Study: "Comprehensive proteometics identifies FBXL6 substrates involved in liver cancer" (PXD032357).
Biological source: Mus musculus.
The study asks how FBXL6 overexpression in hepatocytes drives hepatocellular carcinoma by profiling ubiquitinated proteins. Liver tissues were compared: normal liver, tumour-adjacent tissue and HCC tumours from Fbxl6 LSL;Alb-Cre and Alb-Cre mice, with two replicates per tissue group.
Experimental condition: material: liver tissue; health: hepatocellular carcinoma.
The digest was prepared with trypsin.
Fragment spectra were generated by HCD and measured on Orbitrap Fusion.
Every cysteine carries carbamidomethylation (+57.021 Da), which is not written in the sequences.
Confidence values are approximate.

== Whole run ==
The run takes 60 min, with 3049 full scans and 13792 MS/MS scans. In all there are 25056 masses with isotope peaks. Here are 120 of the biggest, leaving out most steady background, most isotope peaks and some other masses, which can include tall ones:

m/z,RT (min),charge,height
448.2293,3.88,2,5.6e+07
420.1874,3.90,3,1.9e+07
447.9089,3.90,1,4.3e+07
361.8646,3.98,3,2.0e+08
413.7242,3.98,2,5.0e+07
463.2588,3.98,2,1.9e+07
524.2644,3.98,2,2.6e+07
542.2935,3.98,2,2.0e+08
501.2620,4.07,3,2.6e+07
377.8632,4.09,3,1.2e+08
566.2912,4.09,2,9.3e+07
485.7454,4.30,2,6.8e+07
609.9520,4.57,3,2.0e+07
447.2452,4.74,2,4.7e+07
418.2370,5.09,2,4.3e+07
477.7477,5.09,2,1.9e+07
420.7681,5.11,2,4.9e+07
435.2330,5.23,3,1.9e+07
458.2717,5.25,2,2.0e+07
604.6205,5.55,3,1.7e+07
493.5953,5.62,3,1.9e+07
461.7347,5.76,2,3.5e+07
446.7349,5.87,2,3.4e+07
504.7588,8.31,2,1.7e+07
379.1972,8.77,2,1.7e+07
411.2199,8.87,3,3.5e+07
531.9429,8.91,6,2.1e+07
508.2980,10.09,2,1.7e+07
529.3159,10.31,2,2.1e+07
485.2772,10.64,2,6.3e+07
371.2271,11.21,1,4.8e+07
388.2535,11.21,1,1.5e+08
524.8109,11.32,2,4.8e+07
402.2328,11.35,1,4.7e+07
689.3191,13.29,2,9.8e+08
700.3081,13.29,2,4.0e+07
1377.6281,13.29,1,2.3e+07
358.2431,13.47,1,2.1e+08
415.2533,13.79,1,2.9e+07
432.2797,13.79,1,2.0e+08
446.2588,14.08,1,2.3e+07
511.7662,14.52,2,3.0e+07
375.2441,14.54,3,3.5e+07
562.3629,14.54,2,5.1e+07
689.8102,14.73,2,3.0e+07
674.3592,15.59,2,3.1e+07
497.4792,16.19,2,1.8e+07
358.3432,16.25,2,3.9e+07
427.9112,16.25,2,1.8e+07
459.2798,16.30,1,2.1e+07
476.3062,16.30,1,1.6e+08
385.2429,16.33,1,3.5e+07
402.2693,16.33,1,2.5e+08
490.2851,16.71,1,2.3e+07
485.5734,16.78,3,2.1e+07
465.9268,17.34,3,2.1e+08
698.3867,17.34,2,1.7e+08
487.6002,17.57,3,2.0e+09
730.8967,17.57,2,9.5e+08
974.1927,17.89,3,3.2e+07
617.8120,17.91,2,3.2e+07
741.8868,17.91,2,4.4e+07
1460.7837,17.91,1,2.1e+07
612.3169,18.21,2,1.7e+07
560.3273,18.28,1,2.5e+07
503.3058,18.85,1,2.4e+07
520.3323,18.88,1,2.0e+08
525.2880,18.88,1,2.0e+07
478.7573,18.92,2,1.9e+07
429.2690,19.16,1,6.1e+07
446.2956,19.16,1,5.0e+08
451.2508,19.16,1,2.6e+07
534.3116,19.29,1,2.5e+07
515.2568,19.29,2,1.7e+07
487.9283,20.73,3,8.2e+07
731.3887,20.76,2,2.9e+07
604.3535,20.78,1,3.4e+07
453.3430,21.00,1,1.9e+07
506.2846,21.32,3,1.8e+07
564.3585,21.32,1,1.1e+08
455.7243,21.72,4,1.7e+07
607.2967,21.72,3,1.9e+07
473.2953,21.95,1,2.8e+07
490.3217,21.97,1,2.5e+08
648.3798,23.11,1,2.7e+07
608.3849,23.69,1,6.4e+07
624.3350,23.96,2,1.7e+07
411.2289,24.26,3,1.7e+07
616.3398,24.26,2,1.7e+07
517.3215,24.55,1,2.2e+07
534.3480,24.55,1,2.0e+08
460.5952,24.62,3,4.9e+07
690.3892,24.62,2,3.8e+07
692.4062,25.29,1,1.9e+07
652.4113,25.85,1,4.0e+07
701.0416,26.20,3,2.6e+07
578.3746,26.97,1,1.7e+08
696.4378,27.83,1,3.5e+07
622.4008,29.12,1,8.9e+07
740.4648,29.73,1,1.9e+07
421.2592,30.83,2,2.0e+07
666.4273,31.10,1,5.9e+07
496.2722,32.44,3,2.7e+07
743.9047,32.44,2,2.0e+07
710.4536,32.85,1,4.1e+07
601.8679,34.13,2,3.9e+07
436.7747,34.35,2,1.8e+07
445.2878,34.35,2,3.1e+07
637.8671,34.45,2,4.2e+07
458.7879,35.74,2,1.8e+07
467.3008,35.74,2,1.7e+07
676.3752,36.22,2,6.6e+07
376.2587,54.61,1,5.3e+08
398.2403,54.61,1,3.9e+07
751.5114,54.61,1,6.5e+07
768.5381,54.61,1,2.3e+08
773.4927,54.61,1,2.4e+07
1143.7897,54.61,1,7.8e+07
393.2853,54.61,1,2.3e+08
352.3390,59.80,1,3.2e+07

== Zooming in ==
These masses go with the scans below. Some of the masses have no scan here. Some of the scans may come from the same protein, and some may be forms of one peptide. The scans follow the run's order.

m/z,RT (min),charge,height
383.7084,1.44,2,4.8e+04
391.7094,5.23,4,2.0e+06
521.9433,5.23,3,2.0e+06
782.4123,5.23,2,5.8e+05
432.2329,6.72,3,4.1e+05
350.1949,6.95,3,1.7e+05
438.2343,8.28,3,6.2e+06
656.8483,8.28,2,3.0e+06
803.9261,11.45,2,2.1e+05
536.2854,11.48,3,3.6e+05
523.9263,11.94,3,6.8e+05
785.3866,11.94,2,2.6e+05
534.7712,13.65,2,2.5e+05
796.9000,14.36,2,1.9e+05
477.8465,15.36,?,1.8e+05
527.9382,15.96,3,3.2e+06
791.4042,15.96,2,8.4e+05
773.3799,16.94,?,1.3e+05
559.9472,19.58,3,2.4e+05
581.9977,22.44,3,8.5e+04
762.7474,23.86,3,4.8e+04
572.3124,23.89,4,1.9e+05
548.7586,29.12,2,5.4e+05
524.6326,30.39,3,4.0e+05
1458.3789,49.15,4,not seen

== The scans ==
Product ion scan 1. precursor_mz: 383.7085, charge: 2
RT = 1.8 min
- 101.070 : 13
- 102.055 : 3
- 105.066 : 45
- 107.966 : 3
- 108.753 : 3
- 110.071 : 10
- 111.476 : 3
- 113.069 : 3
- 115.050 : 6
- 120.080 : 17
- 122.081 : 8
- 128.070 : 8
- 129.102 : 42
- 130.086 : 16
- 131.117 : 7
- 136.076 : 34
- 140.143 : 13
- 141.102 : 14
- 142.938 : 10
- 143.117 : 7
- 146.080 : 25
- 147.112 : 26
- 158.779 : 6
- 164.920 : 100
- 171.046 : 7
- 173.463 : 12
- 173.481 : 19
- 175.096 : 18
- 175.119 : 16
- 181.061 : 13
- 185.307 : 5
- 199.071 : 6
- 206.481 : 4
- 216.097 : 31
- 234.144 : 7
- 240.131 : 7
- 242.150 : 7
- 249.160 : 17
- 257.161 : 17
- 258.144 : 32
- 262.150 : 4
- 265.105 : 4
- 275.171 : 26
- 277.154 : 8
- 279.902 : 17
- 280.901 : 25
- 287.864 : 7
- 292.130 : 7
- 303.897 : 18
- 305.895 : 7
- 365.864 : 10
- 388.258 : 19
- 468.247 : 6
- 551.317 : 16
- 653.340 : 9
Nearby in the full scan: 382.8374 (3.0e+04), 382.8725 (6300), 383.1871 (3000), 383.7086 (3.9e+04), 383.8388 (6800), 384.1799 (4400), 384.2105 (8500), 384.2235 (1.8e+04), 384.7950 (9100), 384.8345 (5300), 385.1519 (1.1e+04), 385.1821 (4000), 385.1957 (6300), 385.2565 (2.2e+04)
Fragment annotation: none
Proposed sequence: unknown

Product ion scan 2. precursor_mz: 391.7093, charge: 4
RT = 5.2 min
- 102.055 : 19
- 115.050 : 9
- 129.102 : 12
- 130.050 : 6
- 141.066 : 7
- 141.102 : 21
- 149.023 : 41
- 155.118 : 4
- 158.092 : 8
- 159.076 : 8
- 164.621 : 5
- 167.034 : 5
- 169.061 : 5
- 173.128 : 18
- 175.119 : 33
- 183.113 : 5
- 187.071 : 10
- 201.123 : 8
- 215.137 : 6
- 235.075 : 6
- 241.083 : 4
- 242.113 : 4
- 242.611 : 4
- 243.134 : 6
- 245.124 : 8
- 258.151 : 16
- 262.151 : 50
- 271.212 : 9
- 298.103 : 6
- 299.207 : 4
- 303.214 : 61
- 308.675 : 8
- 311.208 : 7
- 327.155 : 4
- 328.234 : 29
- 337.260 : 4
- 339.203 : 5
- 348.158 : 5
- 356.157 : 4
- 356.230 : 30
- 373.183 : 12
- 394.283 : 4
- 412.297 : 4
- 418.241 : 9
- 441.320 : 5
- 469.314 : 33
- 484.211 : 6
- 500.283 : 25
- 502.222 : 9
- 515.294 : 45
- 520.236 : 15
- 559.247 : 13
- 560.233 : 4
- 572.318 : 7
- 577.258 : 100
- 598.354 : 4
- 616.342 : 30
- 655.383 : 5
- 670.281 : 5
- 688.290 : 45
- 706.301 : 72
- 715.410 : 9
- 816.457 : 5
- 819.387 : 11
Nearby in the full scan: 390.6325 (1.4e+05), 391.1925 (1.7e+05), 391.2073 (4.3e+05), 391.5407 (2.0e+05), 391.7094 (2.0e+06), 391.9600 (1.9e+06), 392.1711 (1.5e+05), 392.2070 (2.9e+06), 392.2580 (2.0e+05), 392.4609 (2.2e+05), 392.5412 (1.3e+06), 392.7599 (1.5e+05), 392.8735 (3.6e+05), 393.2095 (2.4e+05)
Fragment annotation: y1 = 175.119, y2 = 303.214, y3 = 418.241, y4 = 515.294, y4^2 = 258.151, y5 = 616.342, y5^2 = 308.675, y6 = 715.410, y7 = 816.457, b2 = 235.075, b3 = 348.158, y1-17 = 158.092, int. SLK(gg)G = 500.283
Proposed sequence: M(ox)SLK(gg)GTTVTPDKR
Conf.: almost certain, 99%
Protein: Proteasomal ubiquitin receptor ADRM1 (Adrm1, Q9JKV1)

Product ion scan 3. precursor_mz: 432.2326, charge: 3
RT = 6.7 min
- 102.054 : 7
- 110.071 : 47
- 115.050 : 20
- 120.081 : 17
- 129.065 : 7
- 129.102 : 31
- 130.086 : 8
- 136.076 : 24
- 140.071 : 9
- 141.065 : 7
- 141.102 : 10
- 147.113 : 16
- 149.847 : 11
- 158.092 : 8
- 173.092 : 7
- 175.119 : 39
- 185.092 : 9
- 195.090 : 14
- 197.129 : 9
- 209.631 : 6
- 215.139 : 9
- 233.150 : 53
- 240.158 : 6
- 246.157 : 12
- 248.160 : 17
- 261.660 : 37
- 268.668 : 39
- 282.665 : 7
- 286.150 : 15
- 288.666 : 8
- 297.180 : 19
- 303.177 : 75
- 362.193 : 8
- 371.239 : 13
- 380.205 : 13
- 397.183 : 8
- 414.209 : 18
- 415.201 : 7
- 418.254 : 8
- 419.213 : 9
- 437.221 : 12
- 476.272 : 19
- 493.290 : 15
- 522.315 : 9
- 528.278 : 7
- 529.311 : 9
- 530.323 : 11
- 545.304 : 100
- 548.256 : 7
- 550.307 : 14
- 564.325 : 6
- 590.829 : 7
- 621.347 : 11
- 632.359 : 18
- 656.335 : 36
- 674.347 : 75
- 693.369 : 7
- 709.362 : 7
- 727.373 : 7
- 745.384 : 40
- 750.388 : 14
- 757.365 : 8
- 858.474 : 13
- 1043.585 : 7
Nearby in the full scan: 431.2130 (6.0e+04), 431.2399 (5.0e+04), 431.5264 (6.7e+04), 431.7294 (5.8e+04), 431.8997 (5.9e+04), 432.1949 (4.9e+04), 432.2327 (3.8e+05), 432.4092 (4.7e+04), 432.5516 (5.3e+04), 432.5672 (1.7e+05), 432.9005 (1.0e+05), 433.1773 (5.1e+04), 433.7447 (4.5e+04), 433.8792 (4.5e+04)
Fragment annotation: y1 = 175.119, y2 = 303.177, y4 = 545.304, y5 = 674.347, y6 = 745.384, y7 = 858.474, b2 = 195.090, b3 = 437.221, b4 = 550.307, b5 = 621.347, b6 = 750.388, y1-17 = 158.092, y2-17 = 286.150, y3-18 = 414.209, y4-17 = 528.278, y5-18 = 656.335, y6-18 = 727.373, b3-18 = 419.213, a4 = 522.315, Imm-E = 102.054, Imm-H = 110.071
Proposed sequence: HGK(gg)LAELEQR
Conf.: almost certain, 99%
Protein: Vesicle-associated membrane protein 5 (Vamp5, Q9Z2P8)

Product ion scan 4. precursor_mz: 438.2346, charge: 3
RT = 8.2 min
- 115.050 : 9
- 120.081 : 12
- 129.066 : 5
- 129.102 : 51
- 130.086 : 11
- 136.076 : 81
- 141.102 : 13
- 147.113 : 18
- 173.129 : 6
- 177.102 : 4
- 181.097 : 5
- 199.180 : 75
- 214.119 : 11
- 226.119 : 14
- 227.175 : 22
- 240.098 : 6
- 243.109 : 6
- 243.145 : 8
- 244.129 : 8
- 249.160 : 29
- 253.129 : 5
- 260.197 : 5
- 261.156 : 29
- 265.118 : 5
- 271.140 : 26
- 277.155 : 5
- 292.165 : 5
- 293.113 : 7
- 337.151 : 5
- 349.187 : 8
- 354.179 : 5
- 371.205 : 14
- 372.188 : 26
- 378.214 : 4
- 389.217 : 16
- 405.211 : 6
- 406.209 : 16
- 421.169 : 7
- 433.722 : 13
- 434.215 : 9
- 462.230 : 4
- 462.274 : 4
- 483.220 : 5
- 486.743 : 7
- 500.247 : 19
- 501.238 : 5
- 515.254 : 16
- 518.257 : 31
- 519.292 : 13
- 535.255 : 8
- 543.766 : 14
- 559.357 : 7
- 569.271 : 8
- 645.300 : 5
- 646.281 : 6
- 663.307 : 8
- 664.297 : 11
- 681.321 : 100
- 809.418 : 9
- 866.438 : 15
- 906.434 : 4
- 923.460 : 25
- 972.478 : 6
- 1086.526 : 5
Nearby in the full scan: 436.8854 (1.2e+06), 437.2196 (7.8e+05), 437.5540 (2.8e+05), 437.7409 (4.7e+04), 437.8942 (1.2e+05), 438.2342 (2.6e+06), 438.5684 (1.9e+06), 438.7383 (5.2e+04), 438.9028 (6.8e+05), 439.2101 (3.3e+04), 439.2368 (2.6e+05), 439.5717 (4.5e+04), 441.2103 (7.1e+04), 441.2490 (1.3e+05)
Fragment annotation: y1 = 147.113, y2 = 261.156, y3 = 389.217, y4 = 518.257, y5 = 681.321, y6 = 923.460, y6^2 = 462.230, y7 = 1086.526, y7^2 = 543.766, b2 = 227.175, y1-18 = 129.102, y1-17 = 130.086, y2-18 = 243.145, y2-17 = 244.129, y3-18 = 371.205, y3-17 = 372.188, y4-18 = 500.247, y5-18 = 663.307, y5-17 = 664.297, y6-17 = 906.434, y7-17^2 = 535.255, a2 = 199.180, int. QN = 243.109, int. LY-28 = 249.160, int. YE-28 = 265.118, int. LY = 277.155, int. YE = 293.113, int. YK(gg)-28 = 378.214, int. YK(gg) = 406.209, int. YEQ = 421.169, int. LYK(gg) = 519.292, int. YK(gg)Y = 569.271, Imm-Y = 136.076
Proposed sequence: ILYK(gg)YEQNK
Conf.: almost certain, 99%
Protein: Guanine nucleotide-binding protein subunit alpha-11 (Gna11, P21278)

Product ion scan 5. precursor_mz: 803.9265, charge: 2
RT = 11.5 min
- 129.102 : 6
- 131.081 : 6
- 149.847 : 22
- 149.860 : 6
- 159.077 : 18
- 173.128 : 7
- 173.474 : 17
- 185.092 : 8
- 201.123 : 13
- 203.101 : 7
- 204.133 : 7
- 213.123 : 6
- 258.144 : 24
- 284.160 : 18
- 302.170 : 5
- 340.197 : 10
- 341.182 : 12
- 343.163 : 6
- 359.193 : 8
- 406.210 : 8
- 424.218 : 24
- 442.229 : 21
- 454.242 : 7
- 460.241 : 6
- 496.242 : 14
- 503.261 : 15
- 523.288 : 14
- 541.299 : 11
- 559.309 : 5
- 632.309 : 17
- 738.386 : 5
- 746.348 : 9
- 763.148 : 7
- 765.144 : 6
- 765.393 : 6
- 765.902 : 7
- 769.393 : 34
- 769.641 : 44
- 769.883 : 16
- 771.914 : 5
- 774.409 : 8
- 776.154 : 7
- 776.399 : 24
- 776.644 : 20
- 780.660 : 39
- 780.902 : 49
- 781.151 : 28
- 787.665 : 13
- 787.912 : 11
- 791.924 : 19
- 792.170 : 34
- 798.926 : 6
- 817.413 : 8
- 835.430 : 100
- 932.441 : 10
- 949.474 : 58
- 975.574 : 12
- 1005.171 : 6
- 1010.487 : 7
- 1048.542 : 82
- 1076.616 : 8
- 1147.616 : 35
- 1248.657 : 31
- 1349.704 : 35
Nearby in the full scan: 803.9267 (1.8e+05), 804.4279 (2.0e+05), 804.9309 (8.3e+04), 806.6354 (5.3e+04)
Fragment annotation: y2 = 204.133, y4 = 496.242, y5 = 738.386, y6 = 835.430, y7 = 949.474, y8 = 1048.542, y9 = 1147.616, y10 = 1248.657, y11 = 1349.704, b2 = 159.077, b3 = 258.144, b4 = 359.193, b5 = 460.241, b6 = 559.309, y1-18 = 129.102, y6-18 = 817.413, y7-17 = 932.441, b4-18 = 341.182, b5-18 = 442.229, b6-18 = 541.299, a2 = 131.081, int. VT-28 = 173.128, int. TT-18 = 185.092, int. VT = 201.123, int. TT = 203.101, int. VTT-18 = 284.160, int. VTT = 302.170, int. PK(gg) = 340.197, int. K(gg)Y = 406.210, int. NPK(gg) = 454.242, int. PK(gg)Y = 503.261
Proposed sequence: SAVTTVVNPK(gg)YEGK
Conf.: almost certain, 99%
Protein: Integrin beta-1 (Itgb1, P09055)

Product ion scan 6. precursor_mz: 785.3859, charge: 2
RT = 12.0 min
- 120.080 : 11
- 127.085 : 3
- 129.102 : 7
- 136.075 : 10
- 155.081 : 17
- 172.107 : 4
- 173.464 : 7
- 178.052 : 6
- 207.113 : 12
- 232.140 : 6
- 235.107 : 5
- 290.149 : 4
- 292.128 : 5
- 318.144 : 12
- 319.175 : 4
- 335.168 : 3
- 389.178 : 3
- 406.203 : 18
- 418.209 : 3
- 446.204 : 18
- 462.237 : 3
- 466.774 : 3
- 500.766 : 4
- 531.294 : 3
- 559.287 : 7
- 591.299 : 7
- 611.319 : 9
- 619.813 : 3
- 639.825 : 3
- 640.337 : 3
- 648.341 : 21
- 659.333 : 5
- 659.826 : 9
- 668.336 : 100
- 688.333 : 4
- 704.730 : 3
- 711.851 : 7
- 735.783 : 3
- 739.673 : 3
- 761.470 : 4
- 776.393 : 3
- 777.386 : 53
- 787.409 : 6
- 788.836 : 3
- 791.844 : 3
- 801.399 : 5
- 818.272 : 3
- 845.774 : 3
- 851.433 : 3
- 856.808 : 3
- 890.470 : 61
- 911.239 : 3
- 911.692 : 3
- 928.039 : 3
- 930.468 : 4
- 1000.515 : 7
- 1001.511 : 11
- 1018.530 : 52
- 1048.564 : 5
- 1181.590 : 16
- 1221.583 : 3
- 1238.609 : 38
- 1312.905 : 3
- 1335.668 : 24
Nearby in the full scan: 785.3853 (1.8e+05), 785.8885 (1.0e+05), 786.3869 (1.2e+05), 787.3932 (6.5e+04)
Fragment annotation: y2 = 232.140, y3 = 319.175, y4 = 406.203, y5 = 648.341, y6 = 777.386, y7 = 890.470, y8 = 1018.530, y9 = 1181.590, y9^2 = 591.299, y10 = 1238.609, y10^2 = 619.813, y11 = 1335.668, y11^2 = 668.336, y12^2 = 711.851, b2 = 235.107, b4 = 389.178, y8-18 = 1000.515, y8-17 = 1001.511, y8-18^2 = 500.766, y10-17 = 1221.583, y11-18^2 = 659.333, y11-17^2 = 659.826, a2 = 207.113, precursor-18^2 = 776.393, int. PG-28 = 127.085, int. PG = 155.081, int. YQ = 292.128, int. PGY = 318.144, int. PGYQ = 446.204, int. GYQI = 462.237, int. PGYQI = 559.287, int. PGYQIE = 688.333, Imm-F = 120.080, Imm-Y = 136.075
Proposed sequence: FSPGYQIEK(gg)SSGR
Conf.: almost certain, 99%
Protein: UDP-glucuronosyltransferase 2B17 (Ugt2b17, P17717)

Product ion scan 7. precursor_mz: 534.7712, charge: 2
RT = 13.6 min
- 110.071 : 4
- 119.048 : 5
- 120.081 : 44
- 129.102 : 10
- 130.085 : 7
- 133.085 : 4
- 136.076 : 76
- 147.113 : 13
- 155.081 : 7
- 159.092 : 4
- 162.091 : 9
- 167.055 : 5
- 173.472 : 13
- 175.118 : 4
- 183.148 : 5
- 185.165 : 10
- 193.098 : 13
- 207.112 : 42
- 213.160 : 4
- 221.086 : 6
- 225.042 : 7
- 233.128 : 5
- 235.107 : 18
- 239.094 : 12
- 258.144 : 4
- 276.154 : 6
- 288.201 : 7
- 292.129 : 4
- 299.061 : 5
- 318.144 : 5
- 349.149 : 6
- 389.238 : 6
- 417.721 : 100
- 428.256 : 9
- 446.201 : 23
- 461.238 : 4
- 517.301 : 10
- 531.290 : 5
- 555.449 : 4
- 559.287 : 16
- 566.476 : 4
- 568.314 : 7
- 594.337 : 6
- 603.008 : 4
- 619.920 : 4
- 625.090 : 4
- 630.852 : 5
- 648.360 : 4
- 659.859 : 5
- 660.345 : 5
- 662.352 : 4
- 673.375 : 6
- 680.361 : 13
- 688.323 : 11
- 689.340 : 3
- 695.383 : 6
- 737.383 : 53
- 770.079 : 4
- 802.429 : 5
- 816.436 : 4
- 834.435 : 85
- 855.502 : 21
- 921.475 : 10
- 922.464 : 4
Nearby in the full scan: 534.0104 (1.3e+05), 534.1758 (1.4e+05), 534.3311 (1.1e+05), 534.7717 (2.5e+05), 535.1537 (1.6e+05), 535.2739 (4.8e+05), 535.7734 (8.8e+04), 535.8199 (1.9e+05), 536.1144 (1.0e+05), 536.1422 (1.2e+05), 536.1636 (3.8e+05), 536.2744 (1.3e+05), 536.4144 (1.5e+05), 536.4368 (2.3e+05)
Compared with scan 6, this peptide measures about 501.23 Da lighter. Shared peaks include that scan's b2. Shifted by that mass: that scan's y5 to 147.113 (y1 here), y6 to 276.154 (y2 here), y7 to 389.238 (y3 here), y8 to 517.301 (y4 here), y9 to 680.361 (y5 here).
Fragment annotation: y1 = 147.113, y2 = 276.154, y3 = 389.238, y4 = 517.301, y5 = 680.361, y6 = 737.383, y7 = 834.435, y7^2 = 417.721, y8 = 921.475, y8^2 = 461.238, b2 = 235.107, y1-18 = 129.102, y1-17 = 130.085, y2-18 = 258.144, y5-18 = 662.352, a2 = 207.112, int. PG = 155.081, int. YQ = 292.129, int. PGY = 318.144, int. GYQ = 349.149, int. PGYQ = 446.201, int. PGYQI = 559.287, Imm-F = 120.081, Imm-Y = 136.076
Proposed sequence: FSPGYQIEK
Conf.: almost certain, 99%
Protein: UDP-glucuronosyltransferase 2B17 (Ugt2b17, P17717)

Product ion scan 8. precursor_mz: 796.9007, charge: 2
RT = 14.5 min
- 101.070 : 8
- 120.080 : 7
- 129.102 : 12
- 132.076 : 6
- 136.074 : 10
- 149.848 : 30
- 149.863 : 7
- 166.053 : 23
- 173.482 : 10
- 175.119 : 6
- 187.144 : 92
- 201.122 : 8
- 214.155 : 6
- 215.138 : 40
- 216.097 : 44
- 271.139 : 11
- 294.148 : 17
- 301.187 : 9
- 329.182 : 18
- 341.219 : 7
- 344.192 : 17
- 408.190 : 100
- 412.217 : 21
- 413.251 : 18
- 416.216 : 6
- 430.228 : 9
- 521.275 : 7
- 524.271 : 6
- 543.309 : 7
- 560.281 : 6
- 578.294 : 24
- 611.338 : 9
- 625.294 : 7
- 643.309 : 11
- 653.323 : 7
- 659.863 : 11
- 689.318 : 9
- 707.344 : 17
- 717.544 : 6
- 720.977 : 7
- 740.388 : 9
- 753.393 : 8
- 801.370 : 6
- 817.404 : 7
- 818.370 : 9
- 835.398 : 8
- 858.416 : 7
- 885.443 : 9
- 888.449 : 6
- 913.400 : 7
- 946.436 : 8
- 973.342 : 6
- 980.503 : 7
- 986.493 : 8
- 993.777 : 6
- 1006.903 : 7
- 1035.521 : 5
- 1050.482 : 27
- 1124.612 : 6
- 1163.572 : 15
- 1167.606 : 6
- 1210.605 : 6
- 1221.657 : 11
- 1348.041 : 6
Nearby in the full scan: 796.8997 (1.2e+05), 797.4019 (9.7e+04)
Fragment annotation: y1 = 166.053, y2 = 408.190, y3 = 521.275, y4 = 578.294, y5 = 707.344, y6 = 835.398, y8 = 1050.482, y9 = 1163.572, b2 = 215.138, b4 = 430.228, b5 = 543.309, y2-64 = 344.192, y4-18 = 560.281, y5-18 = 689.318, y6-17 = 818.370, y7-17 = 946.436, y8-64 = 986.493, b4-18 = 412.217, b7-18 = 740.388, b11-18 = 1167.606, a2 = 187.144, int. LS = 201.122, int. SQ = 216.097, int. LSQ = 329.182, int. GIK(gg) = 413.251, int. SQLS = 416.216, Imm-Q = 101.070
Proposed sequence: TLSQLSQQEGIK(gg)M(ox)
Conf.: almost certain, 99%
Protein: TGF-beta receptor type-1 (Tgfbr1, Q64729)

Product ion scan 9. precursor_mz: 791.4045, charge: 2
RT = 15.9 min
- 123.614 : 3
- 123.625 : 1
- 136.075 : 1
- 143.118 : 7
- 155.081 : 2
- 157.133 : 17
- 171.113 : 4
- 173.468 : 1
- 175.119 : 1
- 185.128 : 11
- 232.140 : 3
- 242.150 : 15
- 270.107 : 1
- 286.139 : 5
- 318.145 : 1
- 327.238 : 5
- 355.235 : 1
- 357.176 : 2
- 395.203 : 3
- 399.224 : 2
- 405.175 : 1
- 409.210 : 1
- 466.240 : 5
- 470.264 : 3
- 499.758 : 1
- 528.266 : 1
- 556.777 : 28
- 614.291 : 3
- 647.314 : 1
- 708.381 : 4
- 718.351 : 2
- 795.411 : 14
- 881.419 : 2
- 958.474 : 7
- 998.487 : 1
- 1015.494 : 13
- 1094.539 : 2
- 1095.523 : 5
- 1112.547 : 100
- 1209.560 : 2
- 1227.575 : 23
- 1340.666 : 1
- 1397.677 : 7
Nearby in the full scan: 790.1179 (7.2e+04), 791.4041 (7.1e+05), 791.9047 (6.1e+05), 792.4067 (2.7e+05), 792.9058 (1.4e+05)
Fragment annotation: y1 = 175.119, y2 = 232.140, y3 = 395.203, y4 = 466.240, y5 = 708.381, y6 = 795.411, y7 = 958.474, y8 = 1015.494, y9 = 1112.547, y9^2 = 556.777, y10 = 1227.575, y10^2 = 614.291, y11 = 1340.666, y12 = 1397.677, b2 = 185.128, b3 = 242.150, b4 = 355.235, b5 = 470.264, y9-18 = 1094.539, y9-17 = 1095.523, y10-18 = 1209.560, a2 = 157.133, a4 = 327.238, int. IG-28 = 143.118, int. PG = 155.081, int. IG = 171.113, int. DPG = 270.107, int. GID = 286.139, int. PGY = 318.145, int. IGID = 399.224, int. PGYS = 405.175, int. PGYSK(gg) = 647.314, int. PGYSK(gg)A = 718.351, Imm-Y = 136.075
Proposed sequence: AIGIDPGYSK(gg)AYGR
Conf.: almost certain, 99%
Protein: Small glutamine-rich tetratricopeptide repeat-containing protein alpha (Sgta, Q8BJU0)

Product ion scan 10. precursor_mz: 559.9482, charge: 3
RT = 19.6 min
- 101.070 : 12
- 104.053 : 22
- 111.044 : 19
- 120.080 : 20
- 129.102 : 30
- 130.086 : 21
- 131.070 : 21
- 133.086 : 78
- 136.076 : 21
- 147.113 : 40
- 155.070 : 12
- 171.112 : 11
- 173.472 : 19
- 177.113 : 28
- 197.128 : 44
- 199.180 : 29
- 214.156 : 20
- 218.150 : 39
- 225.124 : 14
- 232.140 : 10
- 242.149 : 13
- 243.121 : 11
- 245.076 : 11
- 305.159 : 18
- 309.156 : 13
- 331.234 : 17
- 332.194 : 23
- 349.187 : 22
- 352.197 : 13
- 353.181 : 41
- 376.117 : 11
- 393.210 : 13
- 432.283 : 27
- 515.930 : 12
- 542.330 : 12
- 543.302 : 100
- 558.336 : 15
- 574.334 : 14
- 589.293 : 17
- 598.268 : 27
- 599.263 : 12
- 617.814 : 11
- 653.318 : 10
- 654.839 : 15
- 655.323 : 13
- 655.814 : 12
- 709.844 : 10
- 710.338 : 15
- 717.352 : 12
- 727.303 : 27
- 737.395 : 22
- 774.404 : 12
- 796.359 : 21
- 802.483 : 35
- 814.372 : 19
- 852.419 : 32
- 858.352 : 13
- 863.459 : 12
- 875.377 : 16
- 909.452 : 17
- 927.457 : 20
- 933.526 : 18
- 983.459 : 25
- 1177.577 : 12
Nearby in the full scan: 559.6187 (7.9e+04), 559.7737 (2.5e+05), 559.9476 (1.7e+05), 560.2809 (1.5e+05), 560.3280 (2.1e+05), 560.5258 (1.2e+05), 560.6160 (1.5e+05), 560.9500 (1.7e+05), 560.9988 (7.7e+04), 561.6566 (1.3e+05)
Fragment annotation: y1 = 147.113, y2 = 218.150, y3 = 331.234, y4 = 432.283, y6 = 802.483, y7 = 933.526, y9 = 1177.577, y9^2 = 589.293, b2 = 242.149, y1-18 = 129.102, y1-17 = 130.086, y5-18 = 542.330, y11-18^2 = 709.844, y11-17^2 = 710.338, b2-17 = 225.124, b3-18 = 352.197, b3-17 = 353.181, b5-18 = 598.268, b6-18 = 727.303, b7-18 = 858.352, a1 = 101.070, a2 = 214.156, int. MDE = 376.117, Imm-M = 104.053
Proposed sequence: QLQMDEMK(gg)QTLAK
Conf.: almost certain, 99%
Protein: Optineurin (Optn, Q8K3K8)

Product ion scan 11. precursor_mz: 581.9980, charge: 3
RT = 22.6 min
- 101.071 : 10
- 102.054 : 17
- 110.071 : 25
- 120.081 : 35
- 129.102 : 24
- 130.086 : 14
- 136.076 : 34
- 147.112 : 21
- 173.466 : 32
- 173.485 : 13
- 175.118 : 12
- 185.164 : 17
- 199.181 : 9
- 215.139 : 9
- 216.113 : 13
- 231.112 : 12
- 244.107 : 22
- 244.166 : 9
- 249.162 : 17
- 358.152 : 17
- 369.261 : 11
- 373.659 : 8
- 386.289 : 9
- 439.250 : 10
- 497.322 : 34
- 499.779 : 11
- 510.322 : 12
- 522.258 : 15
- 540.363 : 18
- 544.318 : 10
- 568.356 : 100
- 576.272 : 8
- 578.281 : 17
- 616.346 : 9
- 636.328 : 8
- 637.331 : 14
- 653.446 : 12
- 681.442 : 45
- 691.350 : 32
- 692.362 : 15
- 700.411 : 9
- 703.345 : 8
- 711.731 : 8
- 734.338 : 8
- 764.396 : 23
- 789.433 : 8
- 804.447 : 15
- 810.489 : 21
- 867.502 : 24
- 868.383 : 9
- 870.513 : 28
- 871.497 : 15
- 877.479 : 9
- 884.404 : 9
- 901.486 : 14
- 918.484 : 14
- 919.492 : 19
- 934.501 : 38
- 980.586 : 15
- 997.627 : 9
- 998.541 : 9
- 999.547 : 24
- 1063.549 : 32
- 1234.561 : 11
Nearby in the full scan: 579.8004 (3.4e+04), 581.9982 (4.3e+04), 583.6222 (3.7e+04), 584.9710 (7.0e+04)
Fragment annotation: y1 = 147.112, y4 = 522.258, y5 = 764.396, y6 = 877.479, y6^2 = 439.250, y7 = 934.501, y8 = 1063.549, b3 = 369.261, b4 = 497.322, b4^2 = 249.162, b5 = 568.356, b6 = 681.442, b7 = 810.489, b8 = 867.502, b9 = 980.586, y1-18 = 129.102, y1-17 = 130.086, y8-64 = 999.547, b2-17^2 = 120.081, a5 = 540.363, a6 = 653.446, Imm-Q = 101.071, Imm-E = 102.054
Proposed sequence: RVLQALEGLK(gg)M(ox)VEK
Conf.: almost certain, 99%
Protein: Small ribosomal subunit protein eS19 (Rps19, Q9CZX8)

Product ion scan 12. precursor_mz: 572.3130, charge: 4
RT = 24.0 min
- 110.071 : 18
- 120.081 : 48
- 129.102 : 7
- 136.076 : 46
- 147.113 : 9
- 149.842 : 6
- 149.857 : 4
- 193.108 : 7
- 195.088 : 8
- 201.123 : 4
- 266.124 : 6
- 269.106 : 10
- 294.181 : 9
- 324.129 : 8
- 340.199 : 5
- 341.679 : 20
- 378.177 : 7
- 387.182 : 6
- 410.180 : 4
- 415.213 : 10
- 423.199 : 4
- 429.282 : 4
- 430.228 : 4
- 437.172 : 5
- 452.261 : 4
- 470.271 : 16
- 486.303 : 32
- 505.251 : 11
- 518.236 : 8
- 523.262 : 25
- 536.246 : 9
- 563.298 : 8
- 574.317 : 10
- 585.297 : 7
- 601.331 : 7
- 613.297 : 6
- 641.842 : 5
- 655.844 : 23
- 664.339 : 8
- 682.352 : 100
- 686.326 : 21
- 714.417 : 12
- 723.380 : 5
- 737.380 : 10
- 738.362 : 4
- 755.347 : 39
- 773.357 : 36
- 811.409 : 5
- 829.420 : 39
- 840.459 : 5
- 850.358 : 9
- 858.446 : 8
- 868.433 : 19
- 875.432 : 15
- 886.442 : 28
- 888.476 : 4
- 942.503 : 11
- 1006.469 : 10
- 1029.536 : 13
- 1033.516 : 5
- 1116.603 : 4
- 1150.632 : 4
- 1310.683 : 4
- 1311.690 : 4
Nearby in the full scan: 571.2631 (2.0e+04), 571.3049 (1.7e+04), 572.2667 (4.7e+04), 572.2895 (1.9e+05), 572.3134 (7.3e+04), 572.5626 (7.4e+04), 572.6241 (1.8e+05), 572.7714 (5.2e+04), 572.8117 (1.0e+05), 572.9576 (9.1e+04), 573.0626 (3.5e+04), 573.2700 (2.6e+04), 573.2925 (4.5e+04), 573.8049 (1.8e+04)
Fragment annotation: y1 = 147.113, y3 = 486.303, y4 = 601.331, y5 = 714.417, b2 = 195.088, b3 = 324.129, b4 = 423.199, b11^2 = 574.317, b12 = 1310.683, b12^2 = 655.844, b13^2 = 737.380, y1-18 = 129.102, Imm-H = 110.071, Imm-Y = 136.076, b12 13C = 1311.690
Proposed sequence: GHEVTVLRPSAYYVLDPK(gg)K
Conf.: almost certain, 98%
Protein: UDP-glucuronosyltransferase 2B17 (Ugt2b17, P17717)
Apparently also in the isolation window: HQGSLYSLFPDHSVK [z=3] - b2 = 266.124, b4 = 410.180, y4 = 470.271, b5 = 523.262, y5 = 585.297, y6 = 682.352, b6 = 686.326, b7 = 773.357, y7 = 829.420, b8 = 886.442, y8 = 942.503, y9 = 1029.536, b9 = 1033.516

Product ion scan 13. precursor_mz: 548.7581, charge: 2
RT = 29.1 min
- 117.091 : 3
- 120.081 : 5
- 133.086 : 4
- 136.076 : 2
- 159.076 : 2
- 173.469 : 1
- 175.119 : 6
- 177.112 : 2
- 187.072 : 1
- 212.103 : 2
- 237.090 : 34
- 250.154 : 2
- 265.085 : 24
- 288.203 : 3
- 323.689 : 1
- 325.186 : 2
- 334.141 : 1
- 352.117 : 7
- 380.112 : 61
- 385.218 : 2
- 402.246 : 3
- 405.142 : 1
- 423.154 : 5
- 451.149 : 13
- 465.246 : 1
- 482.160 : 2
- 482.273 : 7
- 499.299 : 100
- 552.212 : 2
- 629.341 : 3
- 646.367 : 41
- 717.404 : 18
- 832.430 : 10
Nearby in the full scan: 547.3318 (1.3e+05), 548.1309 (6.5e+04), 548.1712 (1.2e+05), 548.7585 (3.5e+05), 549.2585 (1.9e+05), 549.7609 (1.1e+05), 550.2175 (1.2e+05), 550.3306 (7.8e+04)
Fragment annotation: none
Proposed sequence: unknown

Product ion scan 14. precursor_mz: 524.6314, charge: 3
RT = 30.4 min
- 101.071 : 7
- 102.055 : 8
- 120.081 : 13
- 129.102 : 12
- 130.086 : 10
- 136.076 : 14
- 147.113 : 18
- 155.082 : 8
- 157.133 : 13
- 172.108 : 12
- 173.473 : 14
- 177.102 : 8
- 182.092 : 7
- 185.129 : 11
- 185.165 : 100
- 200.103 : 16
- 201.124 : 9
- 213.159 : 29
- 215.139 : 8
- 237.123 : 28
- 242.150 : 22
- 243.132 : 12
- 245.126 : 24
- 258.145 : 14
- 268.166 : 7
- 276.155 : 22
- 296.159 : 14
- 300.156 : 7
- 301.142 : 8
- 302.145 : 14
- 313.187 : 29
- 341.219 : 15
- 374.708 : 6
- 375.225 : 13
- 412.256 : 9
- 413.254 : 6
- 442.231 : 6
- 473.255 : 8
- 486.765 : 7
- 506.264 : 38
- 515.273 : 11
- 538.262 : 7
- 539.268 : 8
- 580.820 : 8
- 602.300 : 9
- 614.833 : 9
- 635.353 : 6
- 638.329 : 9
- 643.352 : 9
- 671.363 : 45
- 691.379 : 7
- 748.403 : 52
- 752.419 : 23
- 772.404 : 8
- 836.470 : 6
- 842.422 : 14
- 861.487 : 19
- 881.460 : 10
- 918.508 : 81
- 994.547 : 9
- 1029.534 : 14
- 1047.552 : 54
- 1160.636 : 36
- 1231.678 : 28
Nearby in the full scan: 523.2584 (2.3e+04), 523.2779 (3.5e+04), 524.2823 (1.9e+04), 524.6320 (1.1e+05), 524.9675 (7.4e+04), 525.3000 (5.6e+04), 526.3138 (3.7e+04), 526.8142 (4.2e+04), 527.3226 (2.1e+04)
Fragment annotation: y1 = 147.113, y2 = 276.155, y3 = 375.225, y4 = 506.264, y5 = 748.403, y5^2 = 374.708, y6 = 861.487, y7 = 918.508, y8 = 1047.552, y9 = 1160.636, y9^2 = 580.820, y10 = 1231.678, b2 = 213.159, b3 = 341.219, b4 = 412.256, y1-18 = 129.102, y1-17 = 130.086, y2-18 = 258.145, y4-17^2 = 245.126, y8-18 = 1029.534, y8-18^2 = 515.273, y11-18^2 = 671.363, a2 = 185.165, int. AL-28 = 157.133, int. QA-28 = 172.108, int. AL = 185.129, int. QA = 200.103, int. LQ = 242.150, int. LEG = 300.156, int. LQA = 313.187, int. GLK(gg) = 413.254, int. QALE = 442.231, int. K(gg)MV = 473.255, int. K(gg)MVE = 602.300, Imm-Q = 101.071, Imm-E = 102.055
Proposed sequence: VLQALEGLK(gg)MVEK
Conf.: almost certain, 99%
Protein: Small ribosomal subunit protein eS19 (Rps19, Q9CZX8)

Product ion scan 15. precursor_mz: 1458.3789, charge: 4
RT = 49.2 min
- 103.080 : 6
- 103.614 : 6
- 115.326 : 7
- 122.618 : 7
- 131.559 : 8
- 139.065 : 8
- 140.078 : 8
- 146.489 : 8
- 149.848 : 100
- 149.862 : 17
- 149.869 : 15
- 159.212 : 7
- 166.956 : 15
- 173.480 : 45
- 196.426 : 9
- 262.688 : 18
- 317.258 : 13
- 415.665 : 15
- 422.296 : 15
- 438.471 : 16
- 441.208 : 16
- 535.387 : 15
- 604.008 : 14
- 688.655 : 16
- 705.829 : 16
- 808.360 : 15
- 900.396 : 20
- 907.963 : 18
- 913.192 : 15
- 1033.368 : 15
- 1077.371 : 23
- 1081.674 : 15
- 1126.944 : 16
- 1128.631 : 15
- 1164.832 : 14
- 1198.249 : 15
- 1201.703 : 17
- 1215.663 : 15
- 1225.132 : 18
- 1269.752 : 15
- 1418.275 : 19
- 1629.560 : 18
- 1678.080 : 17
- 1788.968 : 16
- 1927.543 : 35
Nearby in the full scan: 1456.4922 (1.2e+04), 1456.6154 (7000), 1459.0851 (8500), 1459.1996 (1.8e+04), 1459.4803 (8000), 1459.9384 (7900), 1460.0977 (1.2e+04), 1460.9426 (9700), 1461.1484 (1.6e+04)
Fragment annotation: none
Proposed sequence: none found

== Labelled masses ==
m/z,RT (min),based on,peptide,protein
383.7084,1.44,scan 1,unknown,-
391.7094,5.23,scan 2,M(ox)SLK(gg)GTTVTPDKR,Adrm1
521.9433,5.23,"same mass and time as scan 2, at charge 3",M(ox)SLK(gg)GTTVTPDKR,Adrm1
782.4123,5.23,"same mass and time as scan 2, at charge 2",M(ox)SLK(gg)GTTVTPDKR,Adrm1
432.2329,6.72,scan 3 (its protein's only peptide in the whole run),HGK(gg)LAELEQR,Vamp5 (rests on one peptide)
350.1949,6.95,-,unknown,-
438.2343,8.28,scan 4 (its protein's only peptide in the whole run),ILYK(gg)YEQNK,Gna11 (rests on one peptide)
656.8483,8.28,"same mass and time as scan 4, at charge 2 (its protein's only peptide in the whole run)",ILYK(gg)YEQNK,Gna11 (rests on one peptide)
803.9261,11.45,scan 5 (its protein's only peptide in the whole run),SAVTTVVNPK(gg)YEGK,Itgb1 (rests on one peptide)
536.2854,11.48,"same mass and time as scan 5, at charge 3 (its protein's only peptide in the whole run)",SAVTTVVNPK(gg)YEGK,Itgb1 (rests on one peptide)
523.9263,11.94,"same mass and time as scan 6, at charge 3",FSPGYQIEK(gg)SSGR,Ugt2b17
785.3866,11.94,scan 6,FSPGYQIEK(gg)SSGR,Ugt2b17
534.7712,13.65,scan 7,FSPGYQIEK,Ugt2b17
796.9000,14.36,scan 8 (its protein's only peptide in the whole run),TLSQLSQQEGIK(gg)M(ox),Tgfbr1 (rests on one peptide)
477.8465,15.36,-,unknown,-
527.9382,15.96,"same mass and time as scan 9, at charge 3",AIGIDPGYSK(gg)AYGR,Sgta
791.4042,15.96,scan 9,AIGIDPGYSK(gg)AYGR,Sgta
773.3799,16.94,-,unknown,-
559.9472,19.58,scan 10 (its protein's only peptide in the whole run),QLQMDEMK(gg)QTLAK,Optn (rests on one peptide)
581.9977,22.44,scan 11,RVLQALEGLK(gg)M(ox)VEK,Rps19
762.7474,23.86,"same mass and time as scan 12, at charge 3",GHEVTVLRPSAYYVLDPK(gg)K,Ugt2b17
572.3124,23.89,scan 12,GHEVTVLRPSAYYVLDPK(gg)K,Ugt2b17
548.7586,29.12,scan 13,unknown,-
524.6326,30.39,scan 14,VLQALEGLK(gg)MVEK,Rps19
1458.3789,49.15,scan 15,unknown,-

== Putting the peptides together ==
- Scans 6, 7 and 12: 3 peptides of UDP-glucuronosyltransferase 2B17 (Ugt2b17, P17717). These scans cover residues 50-68 and 175-187 of its 530 residues.
- Scans 11 and 14: 2 peptides of Small ribosomal subunit protein eS19 (Rps19, Q9CZX8). These scans cover residues 102-115 of its 145 residues.